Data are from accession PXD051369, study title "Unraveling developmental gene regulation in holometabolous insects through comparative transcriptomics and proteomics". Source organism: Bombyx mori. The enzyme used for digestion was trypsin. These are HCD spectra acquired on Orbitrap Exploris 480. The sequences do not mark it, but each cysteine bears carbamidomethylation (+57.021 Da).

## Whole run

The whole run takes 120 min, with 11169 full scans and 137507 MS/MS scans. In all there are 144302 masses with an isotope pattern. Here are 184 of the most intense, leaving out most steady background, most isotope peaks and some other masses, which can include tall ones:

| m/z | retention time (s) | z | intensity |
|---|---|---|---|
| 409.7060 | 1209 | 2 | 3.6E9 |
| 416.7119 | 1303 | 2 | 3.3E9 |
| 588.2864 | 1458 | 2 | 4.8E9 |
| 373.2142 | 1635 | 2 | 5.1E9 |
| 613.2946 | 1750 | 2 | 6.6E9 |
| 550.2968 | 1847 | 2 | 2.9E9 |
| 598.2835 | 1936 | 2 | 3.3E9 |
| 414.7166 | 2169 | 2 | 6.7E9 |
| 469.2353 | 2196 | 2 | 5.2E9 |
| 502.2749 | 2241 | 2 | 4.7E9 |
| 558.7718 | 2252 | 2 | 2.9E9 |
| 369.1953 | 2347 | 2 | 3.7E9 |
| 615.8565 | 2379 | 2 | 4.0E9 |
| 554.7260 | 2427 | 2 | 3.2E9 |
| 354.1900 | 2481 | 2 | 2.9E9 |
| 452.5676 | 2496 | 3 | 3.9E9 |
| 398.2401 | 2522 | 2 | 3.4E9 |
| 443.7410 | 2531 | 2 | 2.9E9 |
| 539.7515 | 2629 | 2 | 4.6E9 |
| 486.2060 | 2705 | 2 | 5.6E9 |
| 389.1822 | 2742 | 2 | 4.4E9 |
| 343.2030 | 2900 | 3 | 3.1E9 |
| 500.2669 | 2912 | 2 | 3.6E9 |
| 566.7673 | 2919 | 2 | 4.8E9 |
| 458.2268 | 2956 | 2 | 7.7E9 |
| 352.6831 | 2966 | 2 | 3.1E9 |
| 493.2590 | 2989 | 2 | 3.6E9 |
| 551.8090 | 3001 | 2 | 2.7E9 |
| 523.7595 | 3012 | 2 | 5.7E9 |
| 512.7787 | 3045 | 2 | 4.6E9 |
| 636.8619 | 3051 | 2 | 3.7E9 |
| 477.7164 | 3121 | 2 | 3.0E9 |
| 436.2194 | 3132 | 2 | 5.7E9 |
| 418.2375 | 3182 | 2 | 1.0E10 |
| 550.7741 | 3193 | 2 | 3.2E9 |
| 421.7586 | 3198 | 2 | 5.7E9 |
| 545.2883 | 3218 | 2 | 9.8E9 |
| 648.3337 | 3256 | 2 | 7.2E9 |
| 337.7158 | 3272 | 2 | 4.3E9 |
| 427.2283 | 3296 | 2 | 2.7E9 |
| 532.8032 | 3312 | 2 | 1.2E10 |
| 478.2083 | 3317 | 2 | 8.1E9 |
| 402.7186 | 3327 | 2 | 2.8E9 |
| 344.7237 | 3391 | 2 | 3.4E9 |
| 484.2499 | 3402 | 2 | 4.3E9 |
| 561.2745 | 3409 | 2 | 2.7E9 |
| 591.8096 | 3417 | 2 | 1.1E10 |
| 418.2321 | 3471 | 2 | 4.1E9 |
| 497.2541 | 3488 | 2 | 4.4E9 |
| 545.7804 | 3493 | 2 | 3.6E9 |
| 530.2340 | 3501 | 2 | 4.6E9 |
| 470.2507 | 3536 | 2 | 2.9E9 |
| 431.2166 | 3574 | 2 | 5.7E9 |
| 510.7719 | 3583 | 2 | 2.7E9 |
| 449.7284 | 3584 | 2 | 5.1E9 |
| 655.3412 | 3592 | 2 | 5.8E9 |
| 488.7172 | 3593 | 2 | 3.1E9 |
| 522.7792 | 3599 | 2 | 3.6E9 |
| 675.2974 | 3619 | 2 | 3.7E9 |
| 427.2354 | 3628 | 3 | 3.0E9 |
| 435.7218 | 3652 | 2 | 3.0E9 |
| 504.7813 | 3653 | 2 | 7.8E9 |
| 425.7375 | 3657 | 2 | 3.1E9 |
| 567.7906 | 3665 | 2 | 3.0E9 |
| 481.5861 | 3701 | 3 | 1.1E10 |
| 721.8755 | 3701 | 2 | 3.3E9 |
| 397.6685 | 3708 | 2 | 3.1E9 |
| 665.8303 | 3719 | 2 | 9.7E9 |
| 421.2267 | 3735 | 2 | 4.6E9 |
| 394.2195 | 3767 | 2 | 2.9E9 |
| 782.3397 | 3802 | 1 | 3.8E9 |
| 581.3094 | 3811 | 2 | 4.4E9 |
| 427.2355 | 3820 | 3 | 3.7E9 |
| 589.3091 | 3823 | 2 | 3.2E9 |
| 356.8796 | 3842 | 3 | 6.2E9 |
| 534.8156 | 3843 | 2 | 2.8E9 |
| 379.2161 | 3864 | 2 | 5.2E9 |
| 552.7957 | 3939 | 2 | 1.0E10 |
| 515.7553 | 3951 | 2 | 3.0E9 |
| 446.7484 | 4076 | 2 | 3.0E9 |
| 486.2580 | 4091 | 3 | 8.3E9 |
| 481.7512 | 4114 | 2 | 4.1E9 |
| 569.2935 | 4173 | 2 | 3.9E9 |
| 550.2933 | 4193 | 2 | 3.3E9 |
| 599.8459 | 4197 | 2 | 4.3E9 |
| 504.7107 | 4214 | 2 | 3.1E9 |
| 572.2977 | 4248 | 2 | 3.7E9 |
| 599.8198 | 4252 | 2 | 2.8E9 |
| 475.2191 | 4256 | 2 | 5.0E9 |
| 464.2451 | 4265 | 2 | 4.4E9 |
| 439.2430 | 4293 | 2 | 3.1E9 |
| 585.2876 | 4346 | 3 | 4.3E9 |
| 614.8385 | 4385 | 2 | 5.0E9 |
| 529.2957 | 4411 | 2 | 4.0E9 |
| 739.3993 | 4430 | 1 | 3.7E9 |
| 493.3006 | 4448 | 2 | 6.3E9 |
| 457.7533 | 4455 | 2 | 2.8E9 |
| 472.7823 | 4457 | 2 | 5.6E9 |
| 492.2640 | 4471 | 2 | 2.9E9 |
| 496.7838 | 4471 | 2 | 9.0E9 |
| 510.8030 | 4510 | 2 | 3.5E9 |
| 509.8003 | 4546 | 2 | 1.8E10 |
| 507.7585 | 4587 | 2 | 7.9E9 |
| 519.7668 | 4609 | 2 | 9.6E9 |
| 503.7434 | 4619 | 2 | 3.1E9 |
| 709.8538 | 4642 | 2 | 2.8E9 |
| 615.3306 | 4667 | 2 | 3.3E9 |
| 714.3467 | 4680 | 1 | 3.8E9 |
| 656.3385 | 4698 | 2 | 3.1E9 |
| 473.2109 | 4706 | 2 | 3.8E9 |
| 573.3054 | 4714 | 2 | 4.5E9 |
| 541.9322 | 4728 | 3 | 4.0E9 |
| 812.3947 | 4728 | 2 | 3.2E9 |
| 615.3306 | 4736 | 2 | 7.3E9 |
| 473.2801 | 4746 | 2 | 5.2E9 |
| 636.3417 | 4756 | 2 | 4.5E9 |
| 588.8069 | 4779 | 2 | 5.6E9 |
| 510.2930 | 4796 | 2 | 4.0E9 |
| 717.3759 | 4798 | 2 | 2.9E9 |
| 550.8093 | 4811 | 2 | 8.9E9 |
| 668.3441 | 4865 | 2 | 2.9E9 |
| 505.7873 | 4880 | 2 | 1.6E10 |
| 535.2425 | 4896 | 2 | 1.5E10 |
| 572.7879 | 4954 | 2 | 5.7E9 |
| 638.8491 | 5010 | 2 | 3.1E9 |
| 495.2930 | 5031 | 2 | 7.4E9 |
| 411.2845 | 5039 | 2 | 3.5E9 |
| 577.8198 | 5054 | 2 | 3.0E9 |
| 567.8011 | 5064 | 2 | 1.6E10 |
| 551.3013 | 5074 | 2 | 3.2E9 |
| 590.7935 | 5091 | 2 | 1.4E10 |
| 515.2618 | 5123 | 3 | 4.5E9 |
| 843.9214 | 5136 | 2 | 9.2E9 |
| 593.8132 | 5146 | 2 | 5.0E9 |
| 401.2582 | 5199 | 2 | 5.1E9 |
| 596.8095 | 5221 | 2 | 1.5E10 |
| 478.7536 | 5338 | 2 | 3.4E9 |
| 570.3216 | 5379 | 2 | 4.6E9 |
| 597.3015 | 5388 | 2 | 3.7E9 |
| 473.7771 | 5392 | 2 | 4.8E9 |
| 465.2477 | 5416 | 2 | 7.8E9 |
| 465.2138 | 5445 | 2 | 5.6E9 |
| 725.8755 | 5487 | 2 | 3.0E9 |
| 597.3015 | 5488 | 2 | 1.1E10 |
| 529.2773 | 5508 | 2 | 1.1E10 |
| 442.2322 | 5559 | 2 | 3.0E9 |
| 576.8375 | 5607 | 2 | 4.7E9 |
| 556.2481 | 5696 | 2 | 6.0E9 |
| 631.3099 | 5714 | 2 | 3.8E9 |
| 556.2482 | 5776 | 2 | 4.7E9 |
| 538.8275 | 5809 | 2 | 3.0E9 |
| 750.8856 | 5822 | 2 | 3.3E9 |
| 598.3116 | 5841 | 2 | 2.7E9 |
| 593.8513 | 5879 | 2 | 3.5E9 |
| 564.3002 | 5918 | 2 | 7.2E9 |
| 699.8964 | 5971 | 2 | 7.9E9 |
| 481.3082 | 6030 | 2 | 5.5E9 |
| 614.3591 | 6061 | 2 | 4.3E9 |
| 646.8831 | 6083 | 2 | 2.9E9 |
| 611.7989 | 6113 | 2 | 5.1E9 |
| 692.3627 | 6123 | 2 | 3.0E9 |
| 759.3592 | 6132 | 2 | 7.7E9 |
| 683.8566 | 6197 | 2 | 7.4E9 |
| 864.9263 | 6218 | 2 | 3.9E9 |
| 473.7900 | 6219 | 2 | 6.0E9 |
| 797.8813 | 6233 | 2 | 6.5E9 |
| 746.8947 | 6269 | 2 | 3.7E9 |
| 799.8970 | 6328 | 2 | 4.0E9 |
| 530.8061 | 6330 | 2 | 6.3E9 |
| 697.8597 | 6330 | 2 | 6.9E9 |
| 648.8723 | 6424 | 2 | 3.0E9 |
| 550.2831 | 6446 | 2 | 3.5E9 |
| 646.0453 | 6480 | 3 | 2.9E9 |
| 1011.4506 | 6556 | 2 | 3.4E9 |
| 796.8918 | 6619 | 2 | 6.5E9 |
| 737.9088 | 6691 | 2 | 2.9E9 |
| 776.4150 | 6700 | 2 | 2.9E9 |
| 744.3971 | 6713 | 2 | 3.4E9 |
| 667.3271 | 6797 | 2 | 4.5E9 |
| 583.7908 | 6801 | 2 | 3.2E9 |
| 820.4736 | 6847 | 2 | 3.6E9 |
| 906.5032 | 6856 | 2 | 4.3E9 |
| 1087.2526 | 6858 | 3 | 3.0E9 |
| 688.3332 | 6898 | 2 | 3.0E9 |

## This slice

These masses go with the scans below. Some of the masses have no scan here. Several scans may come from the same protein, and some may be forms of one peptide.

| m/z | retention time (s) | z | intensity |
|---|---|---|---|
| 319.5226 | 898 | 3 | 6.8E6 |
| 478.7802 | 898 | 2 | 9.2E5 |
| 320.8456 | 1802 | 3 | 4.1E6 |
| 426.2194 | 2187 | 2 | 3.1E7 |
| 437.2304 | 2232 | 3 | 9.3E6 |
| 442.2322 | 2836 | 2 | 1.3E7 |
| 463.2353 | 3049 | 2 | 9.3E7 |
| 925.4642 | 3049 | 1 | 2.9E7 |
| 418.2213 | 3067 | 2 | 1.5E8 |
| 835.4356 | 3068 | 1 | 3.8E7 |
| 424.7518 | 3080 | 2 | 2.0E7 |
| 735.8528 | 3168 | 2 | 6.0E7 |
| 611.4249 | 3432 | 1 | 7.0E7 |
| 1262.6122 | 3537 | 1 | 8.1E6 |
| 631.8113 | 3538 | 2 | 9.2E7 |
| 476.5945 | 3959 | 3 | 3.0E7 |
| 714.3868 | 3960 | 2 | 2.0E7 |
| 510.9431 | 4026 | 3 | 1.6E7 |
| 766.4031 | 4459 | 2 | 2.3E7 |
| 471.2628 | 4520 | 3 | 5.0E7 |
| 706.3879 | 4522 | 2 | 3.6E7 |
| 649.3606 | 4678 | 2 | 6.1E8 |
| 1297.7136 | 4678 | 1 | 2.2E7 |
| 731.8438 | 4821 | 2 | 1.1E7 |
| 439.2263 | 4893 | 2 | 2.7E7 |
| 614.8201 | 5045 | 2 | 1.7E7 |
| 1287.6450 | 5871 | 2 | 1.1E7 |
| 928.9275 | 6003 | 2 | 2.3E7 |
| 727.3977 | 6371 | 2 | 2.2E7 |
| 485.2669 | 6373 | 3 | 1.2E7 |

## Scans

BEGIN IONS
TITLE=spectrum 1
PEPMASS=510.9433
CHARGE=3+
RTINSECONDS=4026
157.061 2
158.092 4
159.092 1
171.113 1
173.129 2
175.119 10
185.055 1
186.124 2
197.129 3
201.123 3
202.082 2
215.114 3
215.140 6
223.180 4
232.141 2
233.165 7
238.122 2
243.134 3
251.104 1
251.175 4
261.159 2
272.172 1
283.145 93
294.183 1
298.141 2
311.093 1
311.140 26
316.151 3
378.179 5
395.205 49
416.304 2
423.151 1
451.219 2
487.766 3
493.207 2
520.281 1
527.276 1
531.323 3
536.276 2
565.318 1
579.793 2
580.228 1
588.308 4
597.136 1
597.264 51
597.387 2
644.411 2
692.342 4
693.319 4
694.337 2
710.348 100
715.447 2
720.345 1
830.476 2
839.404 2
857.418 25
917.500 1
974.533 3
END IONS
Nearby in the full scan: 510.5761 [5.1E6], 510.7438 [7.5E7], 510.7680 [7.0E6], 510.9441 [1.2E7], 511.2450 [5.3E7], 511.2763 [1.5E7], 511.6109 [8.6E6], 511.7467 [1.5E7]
First choice: ELISNGSDALDKIR (fairly high, 90%)
Peak annotations:
ion	m/z
y1	175.119
y3	416.304
y4	531.323
y5	644.411
y6	715.447
y7	830.476
y8	917.500
y9	974.533
y9^2	487.766
y11^2	588.308
b2	243.134
y1-NH3	158.092
y10-NH3^2	536.276
y11-NH3^2	579.793
a2	215.140
Probably mixed in: YFLSDYGR (2+), giving y2 232.141, b2 311.140, y3 395.205, y5 597.264, y6 710.348, y7 857.418

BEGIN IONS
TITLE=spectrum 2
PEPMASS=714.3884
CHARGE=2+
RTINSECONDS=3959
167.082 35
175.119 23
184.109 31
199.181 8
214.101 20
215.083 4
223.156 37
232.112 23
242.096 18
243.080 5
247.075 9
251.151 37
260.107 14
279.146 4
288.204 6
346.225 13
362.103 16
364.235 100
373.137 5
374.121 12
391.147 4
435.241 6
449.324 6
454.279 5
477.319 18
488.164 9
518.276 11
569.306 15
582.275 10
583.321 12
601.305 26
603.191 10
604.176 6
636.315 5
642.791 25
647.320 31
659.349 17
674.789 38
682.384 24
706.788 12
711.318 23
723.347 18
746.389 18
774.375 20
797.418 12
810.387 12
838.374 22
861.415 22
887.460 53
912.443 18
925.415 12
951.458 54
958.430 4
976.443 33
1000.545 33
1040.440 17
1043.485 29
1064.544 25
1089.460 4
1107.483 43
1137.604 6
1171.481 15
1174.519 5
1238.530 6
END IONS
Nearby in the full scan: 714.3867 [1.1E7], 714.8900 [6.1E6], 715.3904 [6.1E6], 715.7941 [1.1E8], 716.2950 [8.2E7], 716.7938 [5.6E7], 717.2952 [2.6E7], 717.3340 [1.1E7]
First choice: LLHIIDSGVGM(ox)TR (high, 99%)
Peak annotations:
ion	m/z
y1	175.119
y6	636.315
y7	723.347
y8	838.374
y9	951.458
y10	1064.544
y11^2	601.305
b3	364.235
b4	477.319
y7-CH4SO	659.349
y8-CH4SO	774.375
y9-CH4SO	887.460
y10-CH4SO	1000.545
y11-CH4SO	1137.604
y11-CH4SO^2	569.306
b3-H2O	346.225
a2	199.181
a4	449.324

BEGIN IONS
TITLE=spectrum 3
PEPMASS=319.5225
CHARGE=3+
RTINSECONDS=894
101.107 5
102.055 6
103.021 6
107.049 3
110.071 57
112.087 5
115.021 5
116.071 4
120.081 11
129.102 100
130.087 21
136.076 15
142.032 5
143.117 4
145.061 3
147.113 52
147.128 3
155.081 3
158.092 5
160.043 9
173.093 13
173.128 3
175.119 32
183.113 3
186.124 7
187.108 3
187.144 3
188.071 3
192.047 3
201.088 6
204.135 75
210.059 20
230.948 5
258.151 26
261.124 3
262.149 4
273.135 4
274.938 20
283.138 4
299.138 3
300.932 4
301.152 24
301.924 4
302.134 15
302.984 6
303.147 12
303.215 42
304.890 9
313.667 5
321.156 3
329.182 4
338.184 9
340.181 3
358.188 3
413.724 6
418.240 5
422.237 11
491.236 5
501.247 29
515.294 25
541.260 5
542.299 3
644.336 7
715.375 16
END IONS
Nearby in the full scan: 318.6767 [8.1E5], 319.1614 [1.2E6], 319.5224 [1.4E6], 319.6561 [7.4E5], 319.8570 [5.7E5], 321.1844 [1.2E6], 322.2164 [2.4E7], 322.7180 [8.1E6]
First choice: IKAEPDKR (high, 99%)
Peak annotations:
ion	m/z
y1	175.119
y2	303.215
y3	418.240
y4	515.294
y4^2	258.151
y5	644.336
y6	715.375
y6^2	358.188
y7^2	422.237
y1-NH3	158.092
y5-H2O^2	313.667
y7-NH3^2	413.724
internal KAE	329.182
imm K	101.107
imm E	102.055
imm R-NH3	112.087

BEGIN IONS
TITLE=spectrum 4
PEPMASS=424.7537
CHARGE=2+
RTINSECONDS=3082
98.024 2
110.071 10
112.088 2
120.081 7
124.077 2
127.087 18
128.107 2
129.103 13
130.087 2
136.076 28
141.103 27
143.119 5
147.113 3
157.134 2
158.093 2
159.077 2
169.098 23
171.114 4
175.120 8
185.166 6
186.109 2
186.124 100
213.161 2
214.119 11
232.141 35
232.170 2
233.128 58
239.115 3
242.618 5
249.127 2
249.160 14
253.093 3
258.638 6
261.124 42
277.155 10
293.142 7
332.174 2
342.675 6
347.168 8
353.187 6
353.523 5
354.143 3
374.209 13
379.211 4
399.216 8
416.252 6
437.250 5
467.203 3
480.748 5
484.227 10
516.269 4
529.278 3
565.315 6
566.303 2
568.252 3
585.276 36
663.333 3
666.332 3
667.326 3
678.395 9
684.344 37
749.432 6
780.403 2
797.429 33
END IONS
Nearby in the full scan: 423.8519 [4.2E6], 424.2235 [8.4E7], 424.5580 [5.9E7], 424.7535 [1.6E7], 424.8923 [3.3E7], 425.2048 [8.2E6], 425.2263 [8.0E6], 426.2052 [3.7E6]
First choice: VALQYVR (fairly high, 90%)
Peak annotations:
ion	m/z
y1	175.120
y3	437.250
y4	565.315
y5	678.395
y6	749.432
b2	171.114
y1-NH3	158.093
a2	143.119
imm R-NH3	112.088
imm Y	136.076
Probably mixed in: NVPYLVTHDGR (3+), giving b2 214.119, y2 232.141, y3 347.168, y4 484.227, y5 585.276, y6 684.344, y7 797.429

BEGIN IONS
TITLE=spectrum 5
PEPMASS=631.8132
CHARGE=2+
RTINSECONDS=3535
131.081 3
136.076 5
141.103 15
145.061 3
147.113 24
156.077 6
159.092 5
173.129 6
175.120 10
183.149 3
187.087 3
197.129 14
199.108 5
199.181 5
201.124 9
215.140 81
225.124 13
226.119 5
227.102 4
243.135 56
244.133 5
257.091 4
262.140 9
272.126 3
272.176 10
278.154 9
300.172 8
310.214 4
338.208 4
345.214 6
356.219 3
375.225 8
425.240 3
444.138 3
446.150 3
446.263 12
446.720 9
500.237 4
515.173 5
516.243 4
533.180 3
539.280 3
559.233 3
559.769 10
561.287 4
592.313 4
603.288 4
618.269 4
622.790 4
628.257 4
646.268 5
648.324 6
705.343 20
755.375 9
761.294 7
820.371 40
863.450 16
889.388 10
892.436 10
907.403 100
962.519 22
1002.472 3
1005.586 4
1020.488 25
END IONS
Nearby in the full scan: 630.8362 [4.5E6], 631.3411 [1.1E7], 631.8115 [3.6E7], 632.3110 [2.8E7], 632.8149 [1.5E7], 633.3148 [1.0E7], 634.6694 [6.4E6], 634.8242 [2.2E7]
First choice: ELISN(deam)GSDALDK (high, 99%)
Peak annotations:
ion	m/z
y1	147.113
y2	262.140
y3	375.225
y4	446.263
y5	561.287
y6	648.324
y7	705.343
y8	820.371
y9	907.403
y10	1020.488
b2	243.135
b3	356.219
y2-H2O	244.133
y9-H2O	889.388
y10-H2O	1002.472
b2-H2O	225.124
b3-H2O	338.208
b4-H2O	425.240
a2	215.140
internal GS	145.061
internal IS-CO	173.129
internal IS	201.124

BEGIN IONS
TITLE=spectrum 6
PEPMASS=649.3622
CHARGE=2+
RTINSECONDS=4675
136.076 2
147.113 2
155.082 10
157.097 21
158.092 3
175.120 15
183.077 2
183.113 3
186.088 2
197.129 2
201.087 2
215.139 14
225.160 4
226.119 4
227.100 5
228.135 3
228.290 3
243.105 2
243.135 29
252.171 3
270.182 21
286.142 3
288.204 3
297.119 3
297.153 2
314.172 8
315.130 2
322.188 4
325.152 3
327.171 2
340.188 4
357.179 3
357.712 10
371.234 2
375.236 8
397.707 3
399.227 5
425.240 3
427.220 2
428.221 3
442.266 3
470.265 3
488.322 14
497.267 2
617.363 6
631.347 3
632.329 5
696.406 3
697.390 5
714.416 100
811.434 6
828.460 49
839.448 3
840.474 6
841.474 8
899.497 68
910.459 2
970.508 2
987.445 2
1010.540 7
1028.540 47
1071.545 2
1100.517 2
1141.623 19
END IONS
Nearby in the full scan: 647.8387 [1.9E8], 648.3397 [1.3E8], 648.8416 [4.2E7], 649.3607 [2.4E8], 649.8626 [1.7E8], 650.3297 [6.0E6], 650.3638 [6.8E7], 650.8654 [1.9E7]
First choice: GVLEANPELSIR (high, 99%)
Peak annotations:
ion	m/z
y1	175.120
y2	288.204
y3	375.236
y4	488.322
y5	617.363
y6	714.416
y6^2	357.712
y7	828.460
y8	899.497
y9	1028.540
y10	1141.623
b2	157.097
b3	270.182
b4	399.227
b5	470.265
y1-NH3	158.092
y6-H2O	696.406
y6-NH3	697.390
y7-NH3	811.434
b3-H2O	252.171
a5	442.266
internal EA-H2O	183.077
internal AN	186.088
internal EA	201.087
internal LE-CO	215.139
internal LE	243.135
internal EAN-H2O	297.119
internal LEA	314.172
internal EAN	315.130
internal PEL	340.188
internal PELS	427.220

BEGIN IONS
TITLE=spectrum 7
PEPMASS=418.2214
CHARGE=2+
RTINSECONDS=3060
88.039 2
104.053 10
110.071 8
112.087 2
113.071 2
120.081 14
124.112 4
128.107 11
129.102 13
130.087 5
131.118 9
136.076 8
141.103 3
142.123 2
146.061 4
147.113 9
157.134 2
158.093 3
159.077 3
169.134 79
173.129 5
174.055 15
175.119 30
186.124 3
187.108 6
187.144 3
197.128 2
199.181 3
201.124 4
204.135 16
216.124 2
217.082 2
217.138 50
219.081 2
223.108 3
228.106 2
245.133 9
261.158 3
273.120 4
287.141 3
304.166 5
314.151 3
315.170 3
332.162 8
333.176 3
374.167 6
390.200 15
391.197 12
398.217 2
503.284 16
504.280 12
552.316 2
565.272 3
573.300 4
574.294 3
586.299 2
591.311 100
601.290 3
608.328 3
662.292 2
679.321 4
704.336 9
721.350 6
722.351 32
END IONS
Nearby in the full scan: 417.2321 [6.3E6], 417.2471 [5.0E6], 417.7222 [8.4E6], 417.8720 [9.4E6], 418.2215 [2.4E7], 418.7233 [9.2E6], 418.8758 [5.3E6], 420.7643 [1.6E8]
First choice: LMSLTDR (fairly high, 95%)
Peak annotations:
ion	m/z
y1	175.119
y3	391.197
y4	504.280
y5	591.311
y6	722.351
b2	245.133
b3	332.162
y1-NH3	158.093
y2-NH3	273.120
y3-NH3	374.167
y5-H2O	573.300
y6-H2O	704.336
b3-H2O	314.151
a2	217.138
a3	304.166
internal SL-CO	173.129
internal SL	201.124
internal TD	217.082
internal MS	219.081
imm D	88.039
imm M	104.053
imm R-NH3	112.087

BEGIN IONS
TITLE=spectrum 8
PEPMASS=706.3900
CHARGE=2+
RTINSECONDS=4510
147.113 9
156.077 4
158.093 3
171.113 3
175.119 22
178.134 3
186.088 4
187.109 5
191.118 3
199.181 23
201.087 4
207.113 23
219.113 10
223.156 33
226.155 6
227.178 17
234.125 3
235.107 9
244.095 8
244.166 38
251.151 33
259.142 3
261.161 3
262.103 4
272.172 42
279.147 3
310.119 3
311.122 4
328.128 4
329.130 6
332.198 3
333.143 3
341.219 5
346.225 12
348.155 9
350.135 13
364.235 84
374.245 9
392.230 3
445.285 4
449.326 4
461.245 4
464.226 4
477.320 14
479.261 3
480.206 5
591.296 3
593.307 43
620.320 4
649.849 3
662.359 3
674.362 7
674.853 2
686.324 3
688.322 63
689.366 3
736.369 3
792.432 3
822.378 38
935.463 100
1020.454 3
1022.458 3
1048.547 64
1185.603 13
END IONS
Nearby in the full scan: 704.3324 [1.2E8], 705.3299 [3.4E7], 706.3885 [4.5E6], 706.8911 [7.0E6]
Compared with scan 2, the neutral mass is about 16.00 Da lighter. Shared peaks include scan 2's b3, b4 and y1. Shifted by that mass, divided by the ion's charge: scan 2's y6 to 620.320, y8 to 822.378, y9 to 935.463, y10 to 1048.547, y11^2 to 593.307.
First choice: LLHIIDSGVGMTR (high, 99%)
Peak annotations:
ion	m/z
y1	175.119
y4	464.226
y6	620.320
y8	822.378
y9	935.463
y10	1048.547
y11	1185.603
y11^2	593.307
y12^2	649.849
b2	227.178
b3	364.235
b4	477.320
y1-NH3	158.093
y2-NH3	259.142
b3-H2O	346.225
a2	199.181
a4	449.326
internal LH-CO	223.156
internal LH	251.151
internal HIID	479.261

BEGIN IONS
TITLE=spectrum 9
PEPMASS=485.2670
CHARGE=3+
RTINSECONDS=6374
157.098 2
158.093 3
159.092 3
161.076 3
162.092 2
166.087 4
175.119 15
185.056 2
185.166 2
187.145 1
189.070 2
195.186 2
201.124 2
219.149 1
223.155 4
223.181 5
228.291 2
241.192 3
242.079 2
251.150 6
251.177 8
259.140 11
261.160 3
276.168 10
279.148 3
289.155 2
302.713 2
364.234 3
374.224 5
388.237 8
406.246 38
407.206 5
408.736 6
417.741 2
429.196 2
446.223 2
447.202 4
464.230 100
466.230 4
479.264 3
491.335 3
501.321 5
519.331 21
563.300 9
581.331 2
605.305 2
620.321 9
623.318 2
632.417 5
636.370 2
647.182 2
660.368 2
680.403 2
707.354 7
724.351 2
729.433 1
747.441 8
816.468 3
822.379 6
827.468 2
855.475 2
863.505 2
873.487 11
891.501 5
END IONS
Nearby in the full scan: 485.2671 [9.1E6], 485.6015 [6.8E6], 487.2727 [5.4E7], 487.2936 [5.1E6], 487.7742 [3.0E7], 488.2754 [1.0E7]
Against scan 8, this peptide measures about 42.01 Da heavier. Recurring here: scan 8's y1, y4, y6 and y8. Moved by the same mass: scan 8's b3 to 406.246, b4 to 519.331.
First choice: (ac)-LLHIIDSGVGMTR (fairly high, 85%)
Peak annotations:
ion	m/z
y1	175.119
y2	276.168
y3	407.206
y4	464.230
y5	563.300
y6	620.321
y7	707.354
y8	822.379
b3	406.246
b4	519.331
b5	632.417
b6	747.441
b6^2	374.224
b7^2	417.741
b8	891.501
y1-NH3	158.093
y2-NH3	259.140
y4-H2O	446.223
y4-NH3	447.202
b2-H2O	251.177
b3-H2O	388.237
b4-H2O	501.321
b6-H2O	729.433
b7-H2O	816.468
b7-H2O^2	408.736
b8-H2O	873.487
a2	241.192
a4	491.335
a8	863.505
p-H2O^3	479.264
internal GV	157.098
internal GM-CO	161.076
internal GM	189.070
internal LH-CO	223.155
internal LH	251.150
internal LHI	364.234

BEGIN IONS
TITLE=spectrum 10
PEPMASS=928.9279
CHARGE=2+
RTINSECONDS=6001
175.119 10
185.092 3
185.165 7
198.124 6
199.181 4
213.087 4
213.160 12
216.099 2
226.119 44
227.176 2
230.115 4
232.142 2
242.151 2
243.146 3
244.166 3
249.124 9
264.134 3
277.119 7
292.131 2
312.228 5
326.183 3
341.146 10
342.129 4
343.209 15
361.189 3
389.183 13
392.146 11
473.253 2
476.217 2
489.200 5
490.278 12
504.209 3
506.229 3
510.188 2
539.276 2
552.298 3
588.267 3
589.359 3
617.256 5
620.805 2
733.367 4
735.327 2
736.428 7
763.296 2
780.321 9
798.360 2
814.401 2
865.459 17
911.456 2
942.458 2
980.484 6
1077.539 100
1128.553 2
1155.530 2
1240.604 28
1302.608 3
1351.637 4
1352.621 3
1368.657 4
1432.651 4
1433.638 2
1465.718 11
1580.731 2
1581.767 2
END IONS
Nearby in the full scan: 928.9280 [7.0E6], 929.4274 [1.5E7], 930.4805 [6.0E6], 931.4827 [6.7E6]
First choice: FEDPQYPDEFVFPAR (high, 99%)
Peak annotations:
ion	m/z
y1	175.119
y3	343.209
y4	490.278
y7	865.459
y8	980.484
y9	1077.539
y9^2	539.276
y10	1240.604
y10^2	620.805
y11	1368.657
y12	1465.718
y12^2	733.367
y13	1580.731
b2	277.119
b3	392.146
b4	489.200
b5	617.256
b6	780.321
y3-NH3	326.183
y4-NH3	473.253
y11-NH3	1351.637
b6-NH3	763.296
a2	249.124
internal DP-CO	185.092
internal PQ-CO	198.124
internal DP	213.087
internal PQ	226.119
internal QY-CO	264.134
internal QY	292.131
internal DPQ	341.146
internal EDP	342.129
internal PQY	389.183
internal DPQY	504.209
internal PDEFV	588.267

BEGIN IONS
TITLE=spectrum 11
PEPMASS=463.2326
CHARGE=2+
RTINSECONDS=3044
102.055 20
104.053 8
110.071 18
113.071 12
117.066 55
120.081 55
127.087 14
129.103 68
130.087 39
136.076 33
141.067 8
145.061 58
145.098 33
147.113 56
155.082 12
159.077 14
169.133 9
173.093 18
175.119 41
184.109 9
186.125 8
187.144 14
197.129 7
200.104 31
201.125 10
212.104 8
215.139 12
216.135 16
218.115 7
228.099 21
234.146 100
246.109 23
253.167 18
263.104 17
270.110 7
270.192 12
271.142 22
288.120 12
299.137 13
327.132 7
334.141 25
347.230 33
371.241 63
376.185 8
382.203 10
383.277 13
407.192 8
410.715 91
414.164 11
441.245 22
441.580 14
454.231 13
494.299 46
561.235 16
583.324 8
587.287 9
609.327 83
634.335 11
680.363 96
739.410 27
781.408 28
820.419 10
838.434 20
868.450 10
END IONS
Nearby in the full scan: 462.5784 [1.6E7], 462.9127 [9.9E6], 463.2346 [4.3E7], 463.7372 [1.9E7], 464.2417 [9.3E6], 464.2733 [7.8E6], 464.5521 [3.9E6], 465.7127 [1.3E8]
First choice: SGTADFLSK (fairly high, 90%)
Peak annotations:
ion	m/z
y1	147.113
y2	234.146
y3	347.230
y4	494.299
y5	609.327
y6	680.363
y7	781.408
y8	838.434
b2	145.061
b3	246.109
y1-H2O	129.103
y1-NH3	130.087
y2-H2O	216.135
y7-H2O^2	382.203
y8-H2O	820.419
y8-H2O^2	410.715
b3-H2O	228.099
b4-H2O	299.137
b5-H2O	414.164
b6-H2O	561.235
a2	117.066
a3	218.115
p-H2O^2	454.231
internal GT-H2O	141.067
internal TA-CO	145.098
internal TA-H2O	155.082
internal GT	159.077
internal TA	173.093
internal LS	201.125
internal DF	263.104
internal TAD-H2O	270.110
internal TAD	288.120
internal ADF	334.141
internal DFL	376.185
imm F	120.081
Probably mixed in: IRLPSGDEM(ox)PVR (3+), giving y1 175.119, b2 270.192, y3 371.241, b3 383.277, b7 739.410, b8 868.450

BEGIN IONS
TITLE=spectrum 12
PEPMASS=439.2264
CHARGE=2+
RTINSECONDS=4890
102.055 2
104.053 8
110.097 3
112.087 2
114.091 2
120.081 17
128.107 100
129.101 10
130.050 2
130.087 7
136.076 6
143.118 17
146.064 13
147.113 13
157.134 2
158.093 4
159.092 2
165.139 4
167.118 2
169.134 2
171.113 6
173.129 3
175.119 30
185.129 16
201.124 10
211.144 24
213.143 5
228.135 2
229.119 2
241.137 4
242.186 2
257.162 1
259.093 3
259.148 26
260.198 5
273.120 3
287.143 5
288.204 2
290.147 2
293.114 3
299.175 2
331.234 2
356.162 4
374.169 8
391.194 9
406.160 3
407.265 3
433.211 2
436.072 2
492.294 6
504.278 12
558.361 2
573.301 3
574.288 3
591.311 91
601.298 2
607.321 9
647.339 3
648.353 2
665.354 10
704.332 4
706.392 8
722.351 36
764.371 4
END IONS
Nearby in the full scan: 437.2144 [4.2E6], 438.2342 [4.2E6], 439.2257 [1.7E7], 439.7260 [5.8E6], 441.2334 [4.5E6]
Relative to scan 7, the neutral mass is about 42.01 Da heavier. Recurring here: that scan's y1, y3, y4, y5 and y6. Shifted by that mass: scan 7's b2 to 287.143.
First choice: (ac)-LMSLTDR (fairly high, 85%)
Peak annotations:
ion	m/z
y1	175.119
y2	290.147
y3	391.194
y4	504.278
y5	591.311
y6	722.351
b2	287.143
y1-NH3	158.093
y2-NH3	273.120
y5-H2O	573.301
y5-NH3	574.288
b3-H2O	356.162
a1	128.107
a2	259.148
internal SL-CO	173.129
internal SL	201.124
internal MSLT	433.211
imm M	104.053
imm R-NH3	112.087

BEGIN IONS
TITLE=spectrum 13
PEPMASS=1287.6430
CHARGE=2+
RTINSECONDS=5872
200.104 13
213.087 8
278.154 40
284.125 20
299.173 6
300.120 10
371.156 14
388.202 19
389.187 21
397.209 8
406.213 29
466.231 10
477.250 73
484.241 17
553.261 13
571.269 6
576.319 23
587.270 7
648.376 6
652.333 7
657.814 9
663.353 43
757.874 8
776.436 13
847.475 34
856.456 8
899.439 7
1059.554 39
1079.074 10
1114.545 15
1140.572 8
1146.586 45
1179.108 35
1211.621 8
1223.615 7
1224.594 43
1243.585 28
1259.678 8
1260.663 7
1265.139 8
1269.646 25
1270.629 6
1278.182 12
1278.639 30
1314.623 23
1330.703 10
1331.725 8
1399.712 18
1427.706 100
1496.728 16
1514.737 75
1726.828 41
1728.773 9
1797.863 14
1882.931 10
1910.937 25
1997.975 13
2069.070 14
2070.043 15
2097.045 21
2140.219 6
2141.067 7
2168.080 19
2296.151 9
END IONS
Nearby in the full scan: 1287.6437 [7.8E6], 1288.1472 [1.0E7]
First choice: TDAEAVLREEEAISPDALSVAQMK via the M+1 peak (high, 99%)
Peak annotations:
ion	m/z
y2	278.154
y3	406.213
y4	477.250
y5	576.319
y6	663.353
y7	776.436
y8	847.475
y10	1059.554
y11	1146.586
y12	1259.678
y13	1330.703
y20^2	1079.074
y22^2	1179.108
b6	587.270
b8	856.456
b10	1114.545
b11	1243.585
b12	1314.623
b12^2	657.814
b13	1427.706
b14	1514.737
b14^2	757.874
b16	1726.828
b17	1797.863
b17^2	899.439
b18	1910.937
b19	1997.975
b20	2097.045
b21	2168.080
b22	2296.151
y3-H2O	388.202
y3-NH3	389.187
y19-NH3	2069.070
b14-H2O	1496.728
a13	1399.712
p-NH3^2	1278.639
internal AQ	200.104
internal PD	213.087
internal PDA	284.125
internal VAQ	299.173
internal SPD	300.120
internal SPDA	371.156
internal PDAL	397.209
internal PDALS	484.241

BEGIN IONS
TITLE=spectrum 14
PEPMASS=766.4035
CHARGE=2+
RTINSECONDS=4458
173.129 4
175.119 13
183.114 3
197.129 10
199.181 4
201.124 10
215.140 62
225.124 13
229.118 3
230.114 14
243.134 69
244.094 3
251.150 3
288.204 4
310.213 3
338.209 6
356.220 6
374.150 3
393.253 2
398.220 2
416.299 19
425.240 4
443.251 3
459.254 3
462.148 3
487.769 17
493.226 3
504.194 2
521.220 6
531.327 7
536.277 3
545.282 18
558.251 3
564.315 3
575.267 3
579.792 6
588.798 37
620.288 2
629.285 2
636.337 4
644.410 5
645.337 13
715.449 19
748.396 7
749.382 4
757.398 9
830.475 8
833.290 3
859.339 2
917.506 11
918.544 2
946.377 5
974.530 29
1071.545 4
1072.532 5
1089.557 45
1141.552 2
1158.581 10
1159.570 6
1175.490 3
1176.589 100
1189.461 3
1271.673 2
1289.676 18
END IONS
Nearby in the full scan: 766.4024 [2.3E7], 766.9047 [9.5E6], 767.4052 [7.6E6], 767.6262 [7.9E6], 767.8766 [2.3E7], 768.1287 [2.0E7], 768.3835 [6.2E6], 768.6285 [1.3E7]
Against scan 1, the neutral mass is about 0.98 Da heavier. Recurring here: that scan's y3, y4, y5, y6, y7, y8, y9 and y9^2. Shifted by that mass, divided by the ion's charge: that scan's y11^2 to 588.798.
First choice: ELISN(deam)GSDALDKIR (high, 99%)
Peak annotations:
ion	m/z
y1	175.119
y2	288.204
y3	416.299
y4	531.327
y5	644.410
y6	715.449
y7	830.475
y8	917.506
y8^2	459.254
y9	974.530
y9^2	487.769
y10	1089.557
y10^2	545.282
y11	1176.589
y11^2	588.798
y12	1289.676
y12^2	645.337
b2	243.134
b3	356.220
b4	443.251
y10-H2O	1071.545
y10-NH3	1072.532
y10-H2O^2	536.277
y11-H2O	1158.581
y11-NH3	1159.570
y11-H2O^2	579.792
y12-H2O	1271.673
y12-H2O^2	636.337
b2-H2O	225.124
b3-H2O	338.209
b4-H2O	425.240
a2	215.140
p-H2O^2	757.398
internal IS-CO	173.129
internal IS-H2O	183.114
internal IS	201.124
internal LD	229.118

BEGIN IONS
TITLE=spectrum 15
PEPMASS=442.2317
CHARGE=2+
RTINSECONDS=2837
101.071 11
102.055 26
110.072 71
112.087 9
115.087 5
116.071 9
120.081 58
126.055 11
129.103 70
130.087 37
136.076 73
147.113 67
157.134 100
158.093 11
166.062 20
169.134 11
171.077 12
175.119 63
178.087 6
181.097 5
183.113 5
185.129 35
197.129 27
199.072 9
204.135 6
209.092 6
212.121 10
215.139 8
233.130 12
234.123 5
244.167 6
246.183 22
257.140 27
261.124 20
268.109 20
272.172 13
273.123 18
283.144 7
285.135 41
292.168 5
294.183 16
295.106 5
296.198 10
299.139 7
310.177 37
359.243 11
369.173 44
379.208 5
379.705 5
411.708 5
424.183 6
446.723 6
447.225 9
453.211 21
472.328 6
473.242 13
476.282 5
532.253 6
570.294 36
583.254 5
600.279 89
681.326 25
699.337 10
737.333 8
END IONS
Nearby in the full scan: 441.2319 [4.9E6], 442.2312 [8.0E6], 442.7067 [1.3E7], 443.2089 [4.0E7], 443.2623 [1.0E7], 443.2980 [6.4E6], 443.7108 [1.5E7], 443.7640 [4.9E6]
First choice: ALEPYYK (fairly high, 90%)
Peak annotations:
ion	m/z
y1	147.113
y2	310.177
y3	473.242
y4	570.294
y5	699.337
b2	185.129
y1-H2O	129.103
y1-NH3	130.087
y2-H2O	292.168
y5-H2O	681.326
a2	157.134
imm E	102.055
imm Y	136.076

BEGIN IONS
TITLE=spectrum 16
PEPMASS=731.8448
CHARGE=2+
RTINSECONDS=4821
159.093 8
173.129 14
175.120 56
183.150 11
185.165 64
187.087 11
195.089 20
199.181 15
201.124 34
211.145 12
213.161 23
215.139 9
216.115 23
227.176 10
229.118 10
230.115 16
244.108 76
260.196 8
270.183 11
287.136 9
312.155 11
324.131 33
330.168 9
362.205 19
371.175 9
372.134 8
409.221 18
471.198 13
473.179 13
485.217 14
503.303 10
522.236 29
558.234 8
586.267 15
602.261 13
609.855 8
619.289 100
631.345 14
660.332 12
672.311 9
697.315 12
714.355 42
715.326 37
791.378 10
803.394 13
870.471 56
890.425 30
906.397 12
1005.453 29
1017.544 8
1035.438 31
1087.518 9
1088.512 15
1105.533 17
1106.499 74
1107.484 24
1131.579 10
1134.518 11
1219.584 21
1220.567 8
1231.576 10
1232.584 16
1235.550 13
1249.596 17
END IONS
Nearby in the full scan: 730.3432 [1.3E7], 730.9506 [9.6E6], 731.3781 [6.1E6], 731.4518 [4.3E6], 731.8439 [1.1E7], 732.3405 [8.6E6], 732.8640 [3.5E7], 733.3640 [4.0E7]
First choice: GWITDSGDVELDR (high, 99%)
Peak annotations:
ion	m/z
y1	175.120
y5	631.345
y7	803.394
y8	890.425
y9	1005.453
y10	1106.499
y11	1219.584
b2	244.108
a2	216.115
internal ITD-H2O	312.155
internal ITD	330.168
imm W	159.093

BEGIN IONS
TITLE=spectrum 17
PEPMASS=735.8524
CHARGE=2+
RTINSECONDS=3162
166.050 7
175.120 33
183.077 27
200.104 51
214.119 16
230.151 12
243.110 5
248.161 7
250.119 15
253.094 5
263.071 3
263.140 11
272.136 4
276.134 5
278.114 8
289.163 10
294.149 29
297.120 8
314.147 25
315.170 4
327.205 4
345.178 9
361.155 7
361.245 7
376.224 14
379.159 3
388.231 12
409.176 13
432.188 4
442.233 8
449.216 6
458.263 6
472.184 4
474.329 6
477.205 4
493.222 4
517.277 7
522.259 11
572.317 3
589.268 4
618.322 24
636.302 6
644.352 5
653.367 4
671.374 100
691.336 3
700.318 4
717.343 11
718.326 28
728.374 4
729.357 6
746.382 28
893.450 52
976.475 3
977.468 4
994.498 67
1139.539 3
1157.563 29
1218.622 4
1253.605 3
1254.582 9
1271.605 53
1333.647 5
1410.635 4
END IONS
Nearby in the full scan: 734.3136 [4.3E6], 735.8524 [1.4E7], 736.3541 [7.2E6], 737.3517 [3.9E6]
First choice: AQNYTFQTEVNR (high, 99%)
Peak annotations:
ion	m/z
y1	175.120
y2	289.163
y3	388.231
y4	517.277
y5	618.322
y6	746.382
y7	893.450
y8	994.498
y9	1157.563
y10	1271.605
y10^2	636.302
b2	200.104
b3	314.147
y2-NH3	272.136
y6-H2O	728.374
y6-NH3	729.357
y8-NH3	977.468
y10-H2O	1253.605
y10-NH3	1254.582
y11-H2O^2	691.336
b2-NH3	183.077
b3-NH3	297.120
internal VN	214.119
internal QN	243.110
internal NY-CO	250.119
internal FQ	276.134
internal NY	278.114

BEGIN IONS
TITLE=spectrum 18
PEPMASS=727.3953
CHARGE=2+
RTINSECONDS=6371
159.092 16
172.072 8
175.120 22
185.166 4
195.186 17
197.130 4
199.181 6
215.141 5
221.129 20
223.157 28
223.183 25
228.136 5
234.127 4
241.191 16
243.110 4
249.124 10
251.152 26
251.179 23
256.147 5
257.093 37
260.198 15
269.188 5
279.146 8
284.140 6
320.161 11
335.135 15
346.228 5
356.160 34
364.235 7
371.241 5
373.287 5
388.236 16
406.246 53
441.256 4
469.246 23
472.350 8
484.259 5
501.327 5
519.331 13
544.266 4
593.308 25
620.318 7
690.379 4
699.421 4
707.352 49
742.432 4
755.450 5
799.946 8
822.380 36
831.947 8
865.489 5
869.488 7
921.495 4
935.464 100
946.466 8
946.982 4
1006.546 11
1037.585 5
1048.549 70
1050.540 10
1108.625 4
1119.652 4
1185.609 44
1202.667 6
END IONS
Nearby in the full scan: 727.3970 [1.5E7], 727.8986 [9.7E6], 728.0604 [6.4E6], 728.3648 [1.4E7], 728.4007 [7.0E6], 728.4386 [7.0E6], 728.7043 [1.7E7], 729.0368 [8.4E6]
The same neutral mass as scan 9, at another charge and at about the same time. Shared peaks include that scan's b3, b4, y1, y6, y7 and y8.
First choice: (ac)-LLHIIDSGVGMTR (medium, 65%)
Peak annotations:
ion	m/z
y1	175.120
y6	620.318
y7	707.352
y8	822.380
y9	935.464
y10	1048.549
y11	1185.609
y11^2	593.308
b2	269.188
b3	406.246
b4	519.331
b2-H2O	251.179
b3-H2O	388.236
a2	241.191
internal LH-CO	223.157
internal LH	251.152
internal LHI	364.235

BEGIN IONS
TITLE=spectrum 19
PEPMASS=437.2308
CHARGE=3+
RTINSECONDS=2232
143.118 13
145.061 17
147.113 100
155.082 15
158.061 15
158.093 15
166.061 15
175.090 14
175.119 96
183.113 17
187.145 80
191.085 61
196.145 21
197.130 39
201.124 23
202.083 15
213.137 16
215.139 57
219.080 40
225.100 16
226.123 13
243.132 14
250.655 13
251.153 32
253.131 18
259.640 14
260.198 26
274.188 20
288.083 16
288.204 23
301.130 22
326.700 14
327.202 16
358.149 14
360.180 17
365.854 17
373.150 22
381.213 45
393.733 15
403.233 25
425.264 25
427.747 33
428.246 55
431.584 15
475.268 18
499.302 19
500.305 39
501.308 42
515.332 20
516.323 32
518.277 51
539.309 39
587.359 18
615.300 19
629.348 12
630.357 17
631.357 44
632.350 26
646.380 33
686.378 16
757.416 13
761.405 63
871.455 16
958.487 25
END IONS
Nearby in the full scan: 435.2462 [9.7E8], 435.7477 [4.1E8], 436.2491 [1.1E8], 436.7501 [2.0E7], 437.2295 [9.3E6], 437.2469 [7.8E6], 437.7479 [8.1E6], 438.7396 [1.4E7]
First choice: TLHSNAFNHLR (high, 99%)
Peak annotations:
ion	m/z
y1	175.119
y2	288.204
y3	425.264
y3^2	213.137
y4	539.309
y5	686.378
y6	757.416
y7	871.455
y8	958.487
y9^3	365.854
b2	215.139
y1-NH3	158.093
b2-H2O	197.130
a2	187.145

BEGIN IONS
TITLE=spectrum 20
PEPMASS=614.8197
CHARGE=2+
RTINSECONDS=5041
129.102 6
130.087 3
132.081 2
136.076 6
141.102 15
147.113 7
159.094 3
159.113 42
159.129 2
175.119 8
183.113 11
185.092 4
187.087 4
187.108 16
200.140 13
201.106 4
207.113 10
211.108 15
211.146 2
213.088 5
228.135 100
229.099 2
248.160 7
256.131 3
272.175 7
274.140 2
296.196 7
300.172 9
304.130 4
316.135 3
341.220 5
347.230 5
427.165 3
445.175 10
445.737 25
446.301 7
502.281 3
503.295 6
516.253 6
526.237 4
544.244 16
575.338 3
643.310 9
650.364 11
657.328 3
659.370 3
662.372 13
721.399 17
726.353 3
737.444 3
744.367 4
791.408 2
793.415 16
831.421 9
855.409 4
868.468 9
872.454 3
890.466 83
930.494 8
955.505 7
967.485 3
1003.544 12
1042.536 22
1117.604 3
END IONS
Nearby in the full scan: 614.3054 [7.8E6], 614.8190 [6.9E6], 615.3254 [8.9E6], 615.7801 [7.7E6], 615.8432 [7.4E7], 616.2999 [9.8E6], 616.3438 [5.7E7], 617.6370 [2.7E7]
First choice: SVSSFAFTNLR (high, 99%)
Peak annotations:
ion	m/z
y1	175.119
y4	503.295
y5	650.364
y6	721.399
y7	868.468
y8	955.505
y9	1042.536
b2	187.108
b3	274.140
b7	726.353
b3-H2O	256.131
a2	159.113

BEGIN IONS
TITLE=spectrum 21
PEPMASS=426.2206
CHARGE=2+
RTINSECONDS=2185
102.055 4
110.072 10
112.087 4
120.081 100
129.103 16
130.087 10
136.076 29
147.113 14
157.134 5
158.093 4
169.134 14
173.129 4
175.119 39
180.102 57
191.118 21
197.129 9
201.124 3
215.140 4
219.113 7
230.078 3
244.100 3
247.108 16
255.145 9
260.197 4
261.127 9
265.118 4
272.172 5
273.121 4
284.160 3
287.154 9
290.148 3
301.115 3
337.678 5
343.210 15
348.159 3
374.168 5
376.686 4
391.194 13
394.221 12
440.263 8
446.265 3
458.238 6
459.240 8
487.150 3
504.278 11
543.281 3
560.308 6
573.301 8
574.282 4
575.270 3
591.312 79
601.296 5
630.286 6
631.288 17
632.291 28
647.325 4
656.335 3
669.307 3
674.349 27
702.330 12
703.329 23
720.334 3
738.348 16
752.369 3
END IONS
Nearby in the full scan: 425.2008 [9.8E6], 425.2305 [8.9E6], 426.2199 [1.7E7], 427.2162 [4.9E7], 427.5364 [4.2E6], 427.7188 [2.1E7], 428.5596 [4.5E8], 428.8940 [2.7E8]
Compared with scan 7, this peptide measures about 16.00 Da heavier. Recurring here: scan 7's y1, y3, y4 and y5. Moved by the same mass: that scan's b2 to 261.127, b3 to 348.159, y6 to 738.348.
First choice: LM(ox)SLTDR (high, 99%)
Peak annotations:
ion	m/z
y1	175.119
y2	290.148
y3	391.194
y4	504.278
y5	591.312
y6	738.348
b2	261.127
b3	348.159
y1-NH3	158.093
y2-NH3	273.121
y3-NH3	374.168
y5-H2O	573.301
y5-NH3	574.282
y5-H2O^2	287.154
y6-CH4SO	674.349
y6-H2O	720.334
b2-CH4SO	197.129
b3-CH4SO	284.160
p-CH4SO^2	394.221
imm R-NH3	112.087

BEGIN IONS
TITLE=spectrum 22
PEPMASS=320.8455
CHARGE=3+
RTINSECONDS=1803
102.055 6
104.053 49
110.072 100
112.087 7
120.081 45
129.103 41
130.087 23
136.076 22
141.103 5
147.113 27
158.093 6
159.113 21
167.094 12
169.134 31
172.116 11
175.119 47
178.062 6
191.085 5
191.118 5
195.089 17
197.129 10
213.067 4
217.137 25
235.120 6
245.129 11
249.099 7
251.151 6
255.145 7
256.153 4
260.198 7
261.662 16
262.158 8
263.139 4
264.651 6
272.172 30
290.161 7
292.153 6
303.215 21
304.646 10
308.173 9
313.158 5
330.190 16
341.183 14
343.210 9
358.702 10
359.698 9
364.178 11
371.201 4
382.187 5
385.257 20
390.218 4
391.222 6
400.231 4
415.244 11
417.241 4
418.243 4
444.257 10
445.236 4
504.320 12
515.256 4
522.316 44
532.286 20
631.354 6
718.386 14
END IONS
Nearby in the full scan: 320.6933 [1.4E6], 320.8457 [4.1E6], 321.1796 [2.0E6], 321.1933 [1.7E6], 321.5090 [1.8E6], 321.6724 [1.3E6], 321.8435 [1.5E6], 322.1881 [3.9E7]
First choice: MLGHHLPR (high, 99%)
Peak annotations:
ion	m/z
y1	175.119
y2	272.172
y3	385.257
y4	522.316
y4^2	261.662
y5^2	330.190
y6^2	358.702
y7^2	415.244
y1-NH3	158.093
y2-NH3	255.145
a2	217.137
internal GH-CO	167.094
internal GH	195.089
internal HL	251.151
internal LGH	308.173
imm M	104.053
imm H	110.072
imm R-NH3	112.087

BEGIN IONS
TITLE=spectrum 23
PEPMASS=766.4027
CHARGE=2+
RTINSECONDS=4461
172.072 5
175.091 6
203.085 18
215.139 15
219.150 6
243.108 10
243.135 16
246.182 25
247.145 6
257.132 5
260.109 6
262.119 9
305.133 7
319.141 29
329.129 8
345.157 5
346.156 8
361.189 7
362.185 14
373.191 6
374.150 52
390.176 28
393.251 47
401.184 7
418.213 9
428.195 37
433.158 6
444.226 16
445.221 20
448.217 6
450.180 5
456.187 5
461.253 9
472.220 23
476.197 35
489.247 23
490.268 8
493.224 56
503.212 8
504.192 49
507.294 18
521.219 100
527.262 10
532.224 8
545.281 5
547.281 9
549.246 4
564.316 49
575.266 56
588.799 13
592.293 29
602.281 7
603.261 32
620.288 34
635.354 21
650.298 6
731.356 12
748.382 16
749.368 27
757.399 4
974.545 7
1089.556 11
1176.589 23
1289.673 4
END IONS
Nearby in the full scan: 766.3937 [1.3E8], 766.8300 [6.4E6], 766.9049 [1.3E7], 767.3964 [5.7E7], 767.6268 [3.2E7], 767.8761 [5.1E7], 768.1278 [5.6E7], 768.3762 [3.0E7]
First choice: ELISN(deam)GSDALDKIR (low, 45%)
Peak annotations:
ion	m/z
y10	1089.556
y10^2	545.281
y11	1176.589
y11^2	588.799
y12	1289.673
b2	243.135
a2	215.139
p-H2O^2	757.399

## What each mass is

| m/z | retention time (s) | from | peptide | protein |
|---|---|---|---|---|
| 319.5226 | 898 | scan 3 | IKAEPDKR | Endoplasmin-like protein (H9U396) |
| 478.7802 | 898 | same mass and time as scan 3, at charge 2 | IKAEPDKR | Endoplasmin-like protein (H9U396) |
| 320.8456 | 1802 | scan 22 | MLGHHLPR | 5'-3' exoribonuclease (A0A8R2C5U4) |
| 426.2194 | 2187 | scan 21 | LM(ox)SLTDR | Endoplasmin-like protein (H9U396) |
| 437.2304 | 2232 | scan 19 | TLHSNAFNHLR | Ig-like domain-containing protein (A0A8R2AH21) |
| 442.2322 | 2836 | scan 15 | ALEPYYK | 5'-3' exoribonuclease (A0A8R2C5U4) |
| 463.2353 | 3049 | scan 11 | SGTADFLSK | Endoplasmin-like protein (H9U396) |
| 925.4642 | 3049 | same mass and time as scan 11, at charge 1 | SGTADFLSK | Endoplasmin-like protein (H9U396) |
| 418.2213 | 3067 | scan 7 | LMSLTDR | Endoplasmin-like protein (H9U396) |
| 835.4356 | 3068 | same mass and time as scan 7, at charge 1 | LMSLTDR | Endoplasmin-like protein (H9U396) |
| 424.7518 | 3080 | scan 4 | VALQYVR | 5'-3' exoribonuclease (A0A8R2C5U4) |
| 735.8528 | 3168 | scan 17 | AQNYTFQTEVNR | Endoplasmin-like protein (H9U396) |
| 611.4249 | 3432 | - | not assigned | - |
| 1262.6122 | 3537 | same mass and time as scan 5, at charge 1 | ELISN(deam)GSDALDK | Endoplasmin-like protein (H9U396) |
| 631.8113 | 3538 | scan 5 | ELISN(deam)GSDALDK | Endoplasmin-like protein (H9U396) |
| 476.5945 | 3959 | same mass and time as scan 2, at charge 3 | LLHIIDSGVGM(ox)TR | Endoplasmin-like protein (H9U396) |
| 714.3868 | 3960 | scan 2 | LLHIIDSGVGM(ox)TR | Endoplasmin-like protein (H9U396) |
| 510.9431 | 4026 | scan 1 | ELISNGSDALDKIR | Endoplasmin-like protein (H9U396) |
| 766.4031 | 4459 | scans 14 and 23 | ELISN(deam)GSDALDKIR | Endoplasmin-like protein (H9U396) |
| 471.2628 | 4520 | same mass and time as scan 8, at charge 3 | LLHIIDSGVGMTR | Endoplasmin-like protein (H9U396) |
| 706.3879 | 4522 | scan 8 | LLHIIDSGVGMTR | Endoplasmin-like protein (H9U396) |
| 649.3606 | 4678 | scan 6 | GVLEANPELSIR | Endoplasmin-like protein (H9U396) |
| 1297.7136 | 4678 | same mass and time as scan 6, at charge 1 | GVLEANPELSIR | Endoplasmin-like protein (H9U396) |
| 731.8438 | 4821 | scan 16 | GWITDSGDVELDR | 5'-3' exoribonuclease (A0A8R2C5U4) |
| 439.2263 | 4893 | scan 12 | (ac)-LMSLTDR | Endoplasmin-like protein (H9U396) |
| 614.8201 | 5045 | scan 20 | SVSSFAFTNLR | Ig-like domain-containing protein (A0A8R2AH21) |
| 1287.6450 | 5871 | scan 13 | TDAEAVLREEEAISPDALSVAQMK via the M+1 peak | Endoplasmin-like protein (H9U396) |
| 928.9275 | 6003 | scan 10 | FEDPQYPDEFVFPAR | 5'-3' exoribonuclease (A0A8R2C5U4) |
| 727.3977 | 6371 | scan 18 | (ac)-LLHIIDSGVGMTR (uncertain) | Endoplasmin-like protein (H9U396), if the peptide is right |
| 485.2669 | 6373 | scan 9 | (ac)-LLHIIDSGVGMTR | Endoplasmin-like protein (H9U396) |

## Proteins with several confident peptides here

- Scans 1, 2, 3, 5, 6, 7, 8, 9, 11, 12, 13, 14, 17 and 21: 9 peptides of Endoplasmin-like protein (101743498, H9U396). These scans cover residues 51-74, 80-91, 110-163 and 176-184 of its 810 residues. Scans 18 and 23 may belong here too.
- Scans 4, 10, 15, 16 and 22: 5 peptides of 5'-3' exoribonuclease (A0A8R2C5U4). These scans cover residues 374-386, 527-533, 650-656, 750-764 and 811-818 of its 965 residues.
- Scans 19 and 20: 2 peptides of Ig-like domain-containing protein (101737940, A0A8R2AH21). These scans cover residues 98-108 and 170-180 of its 583 residues.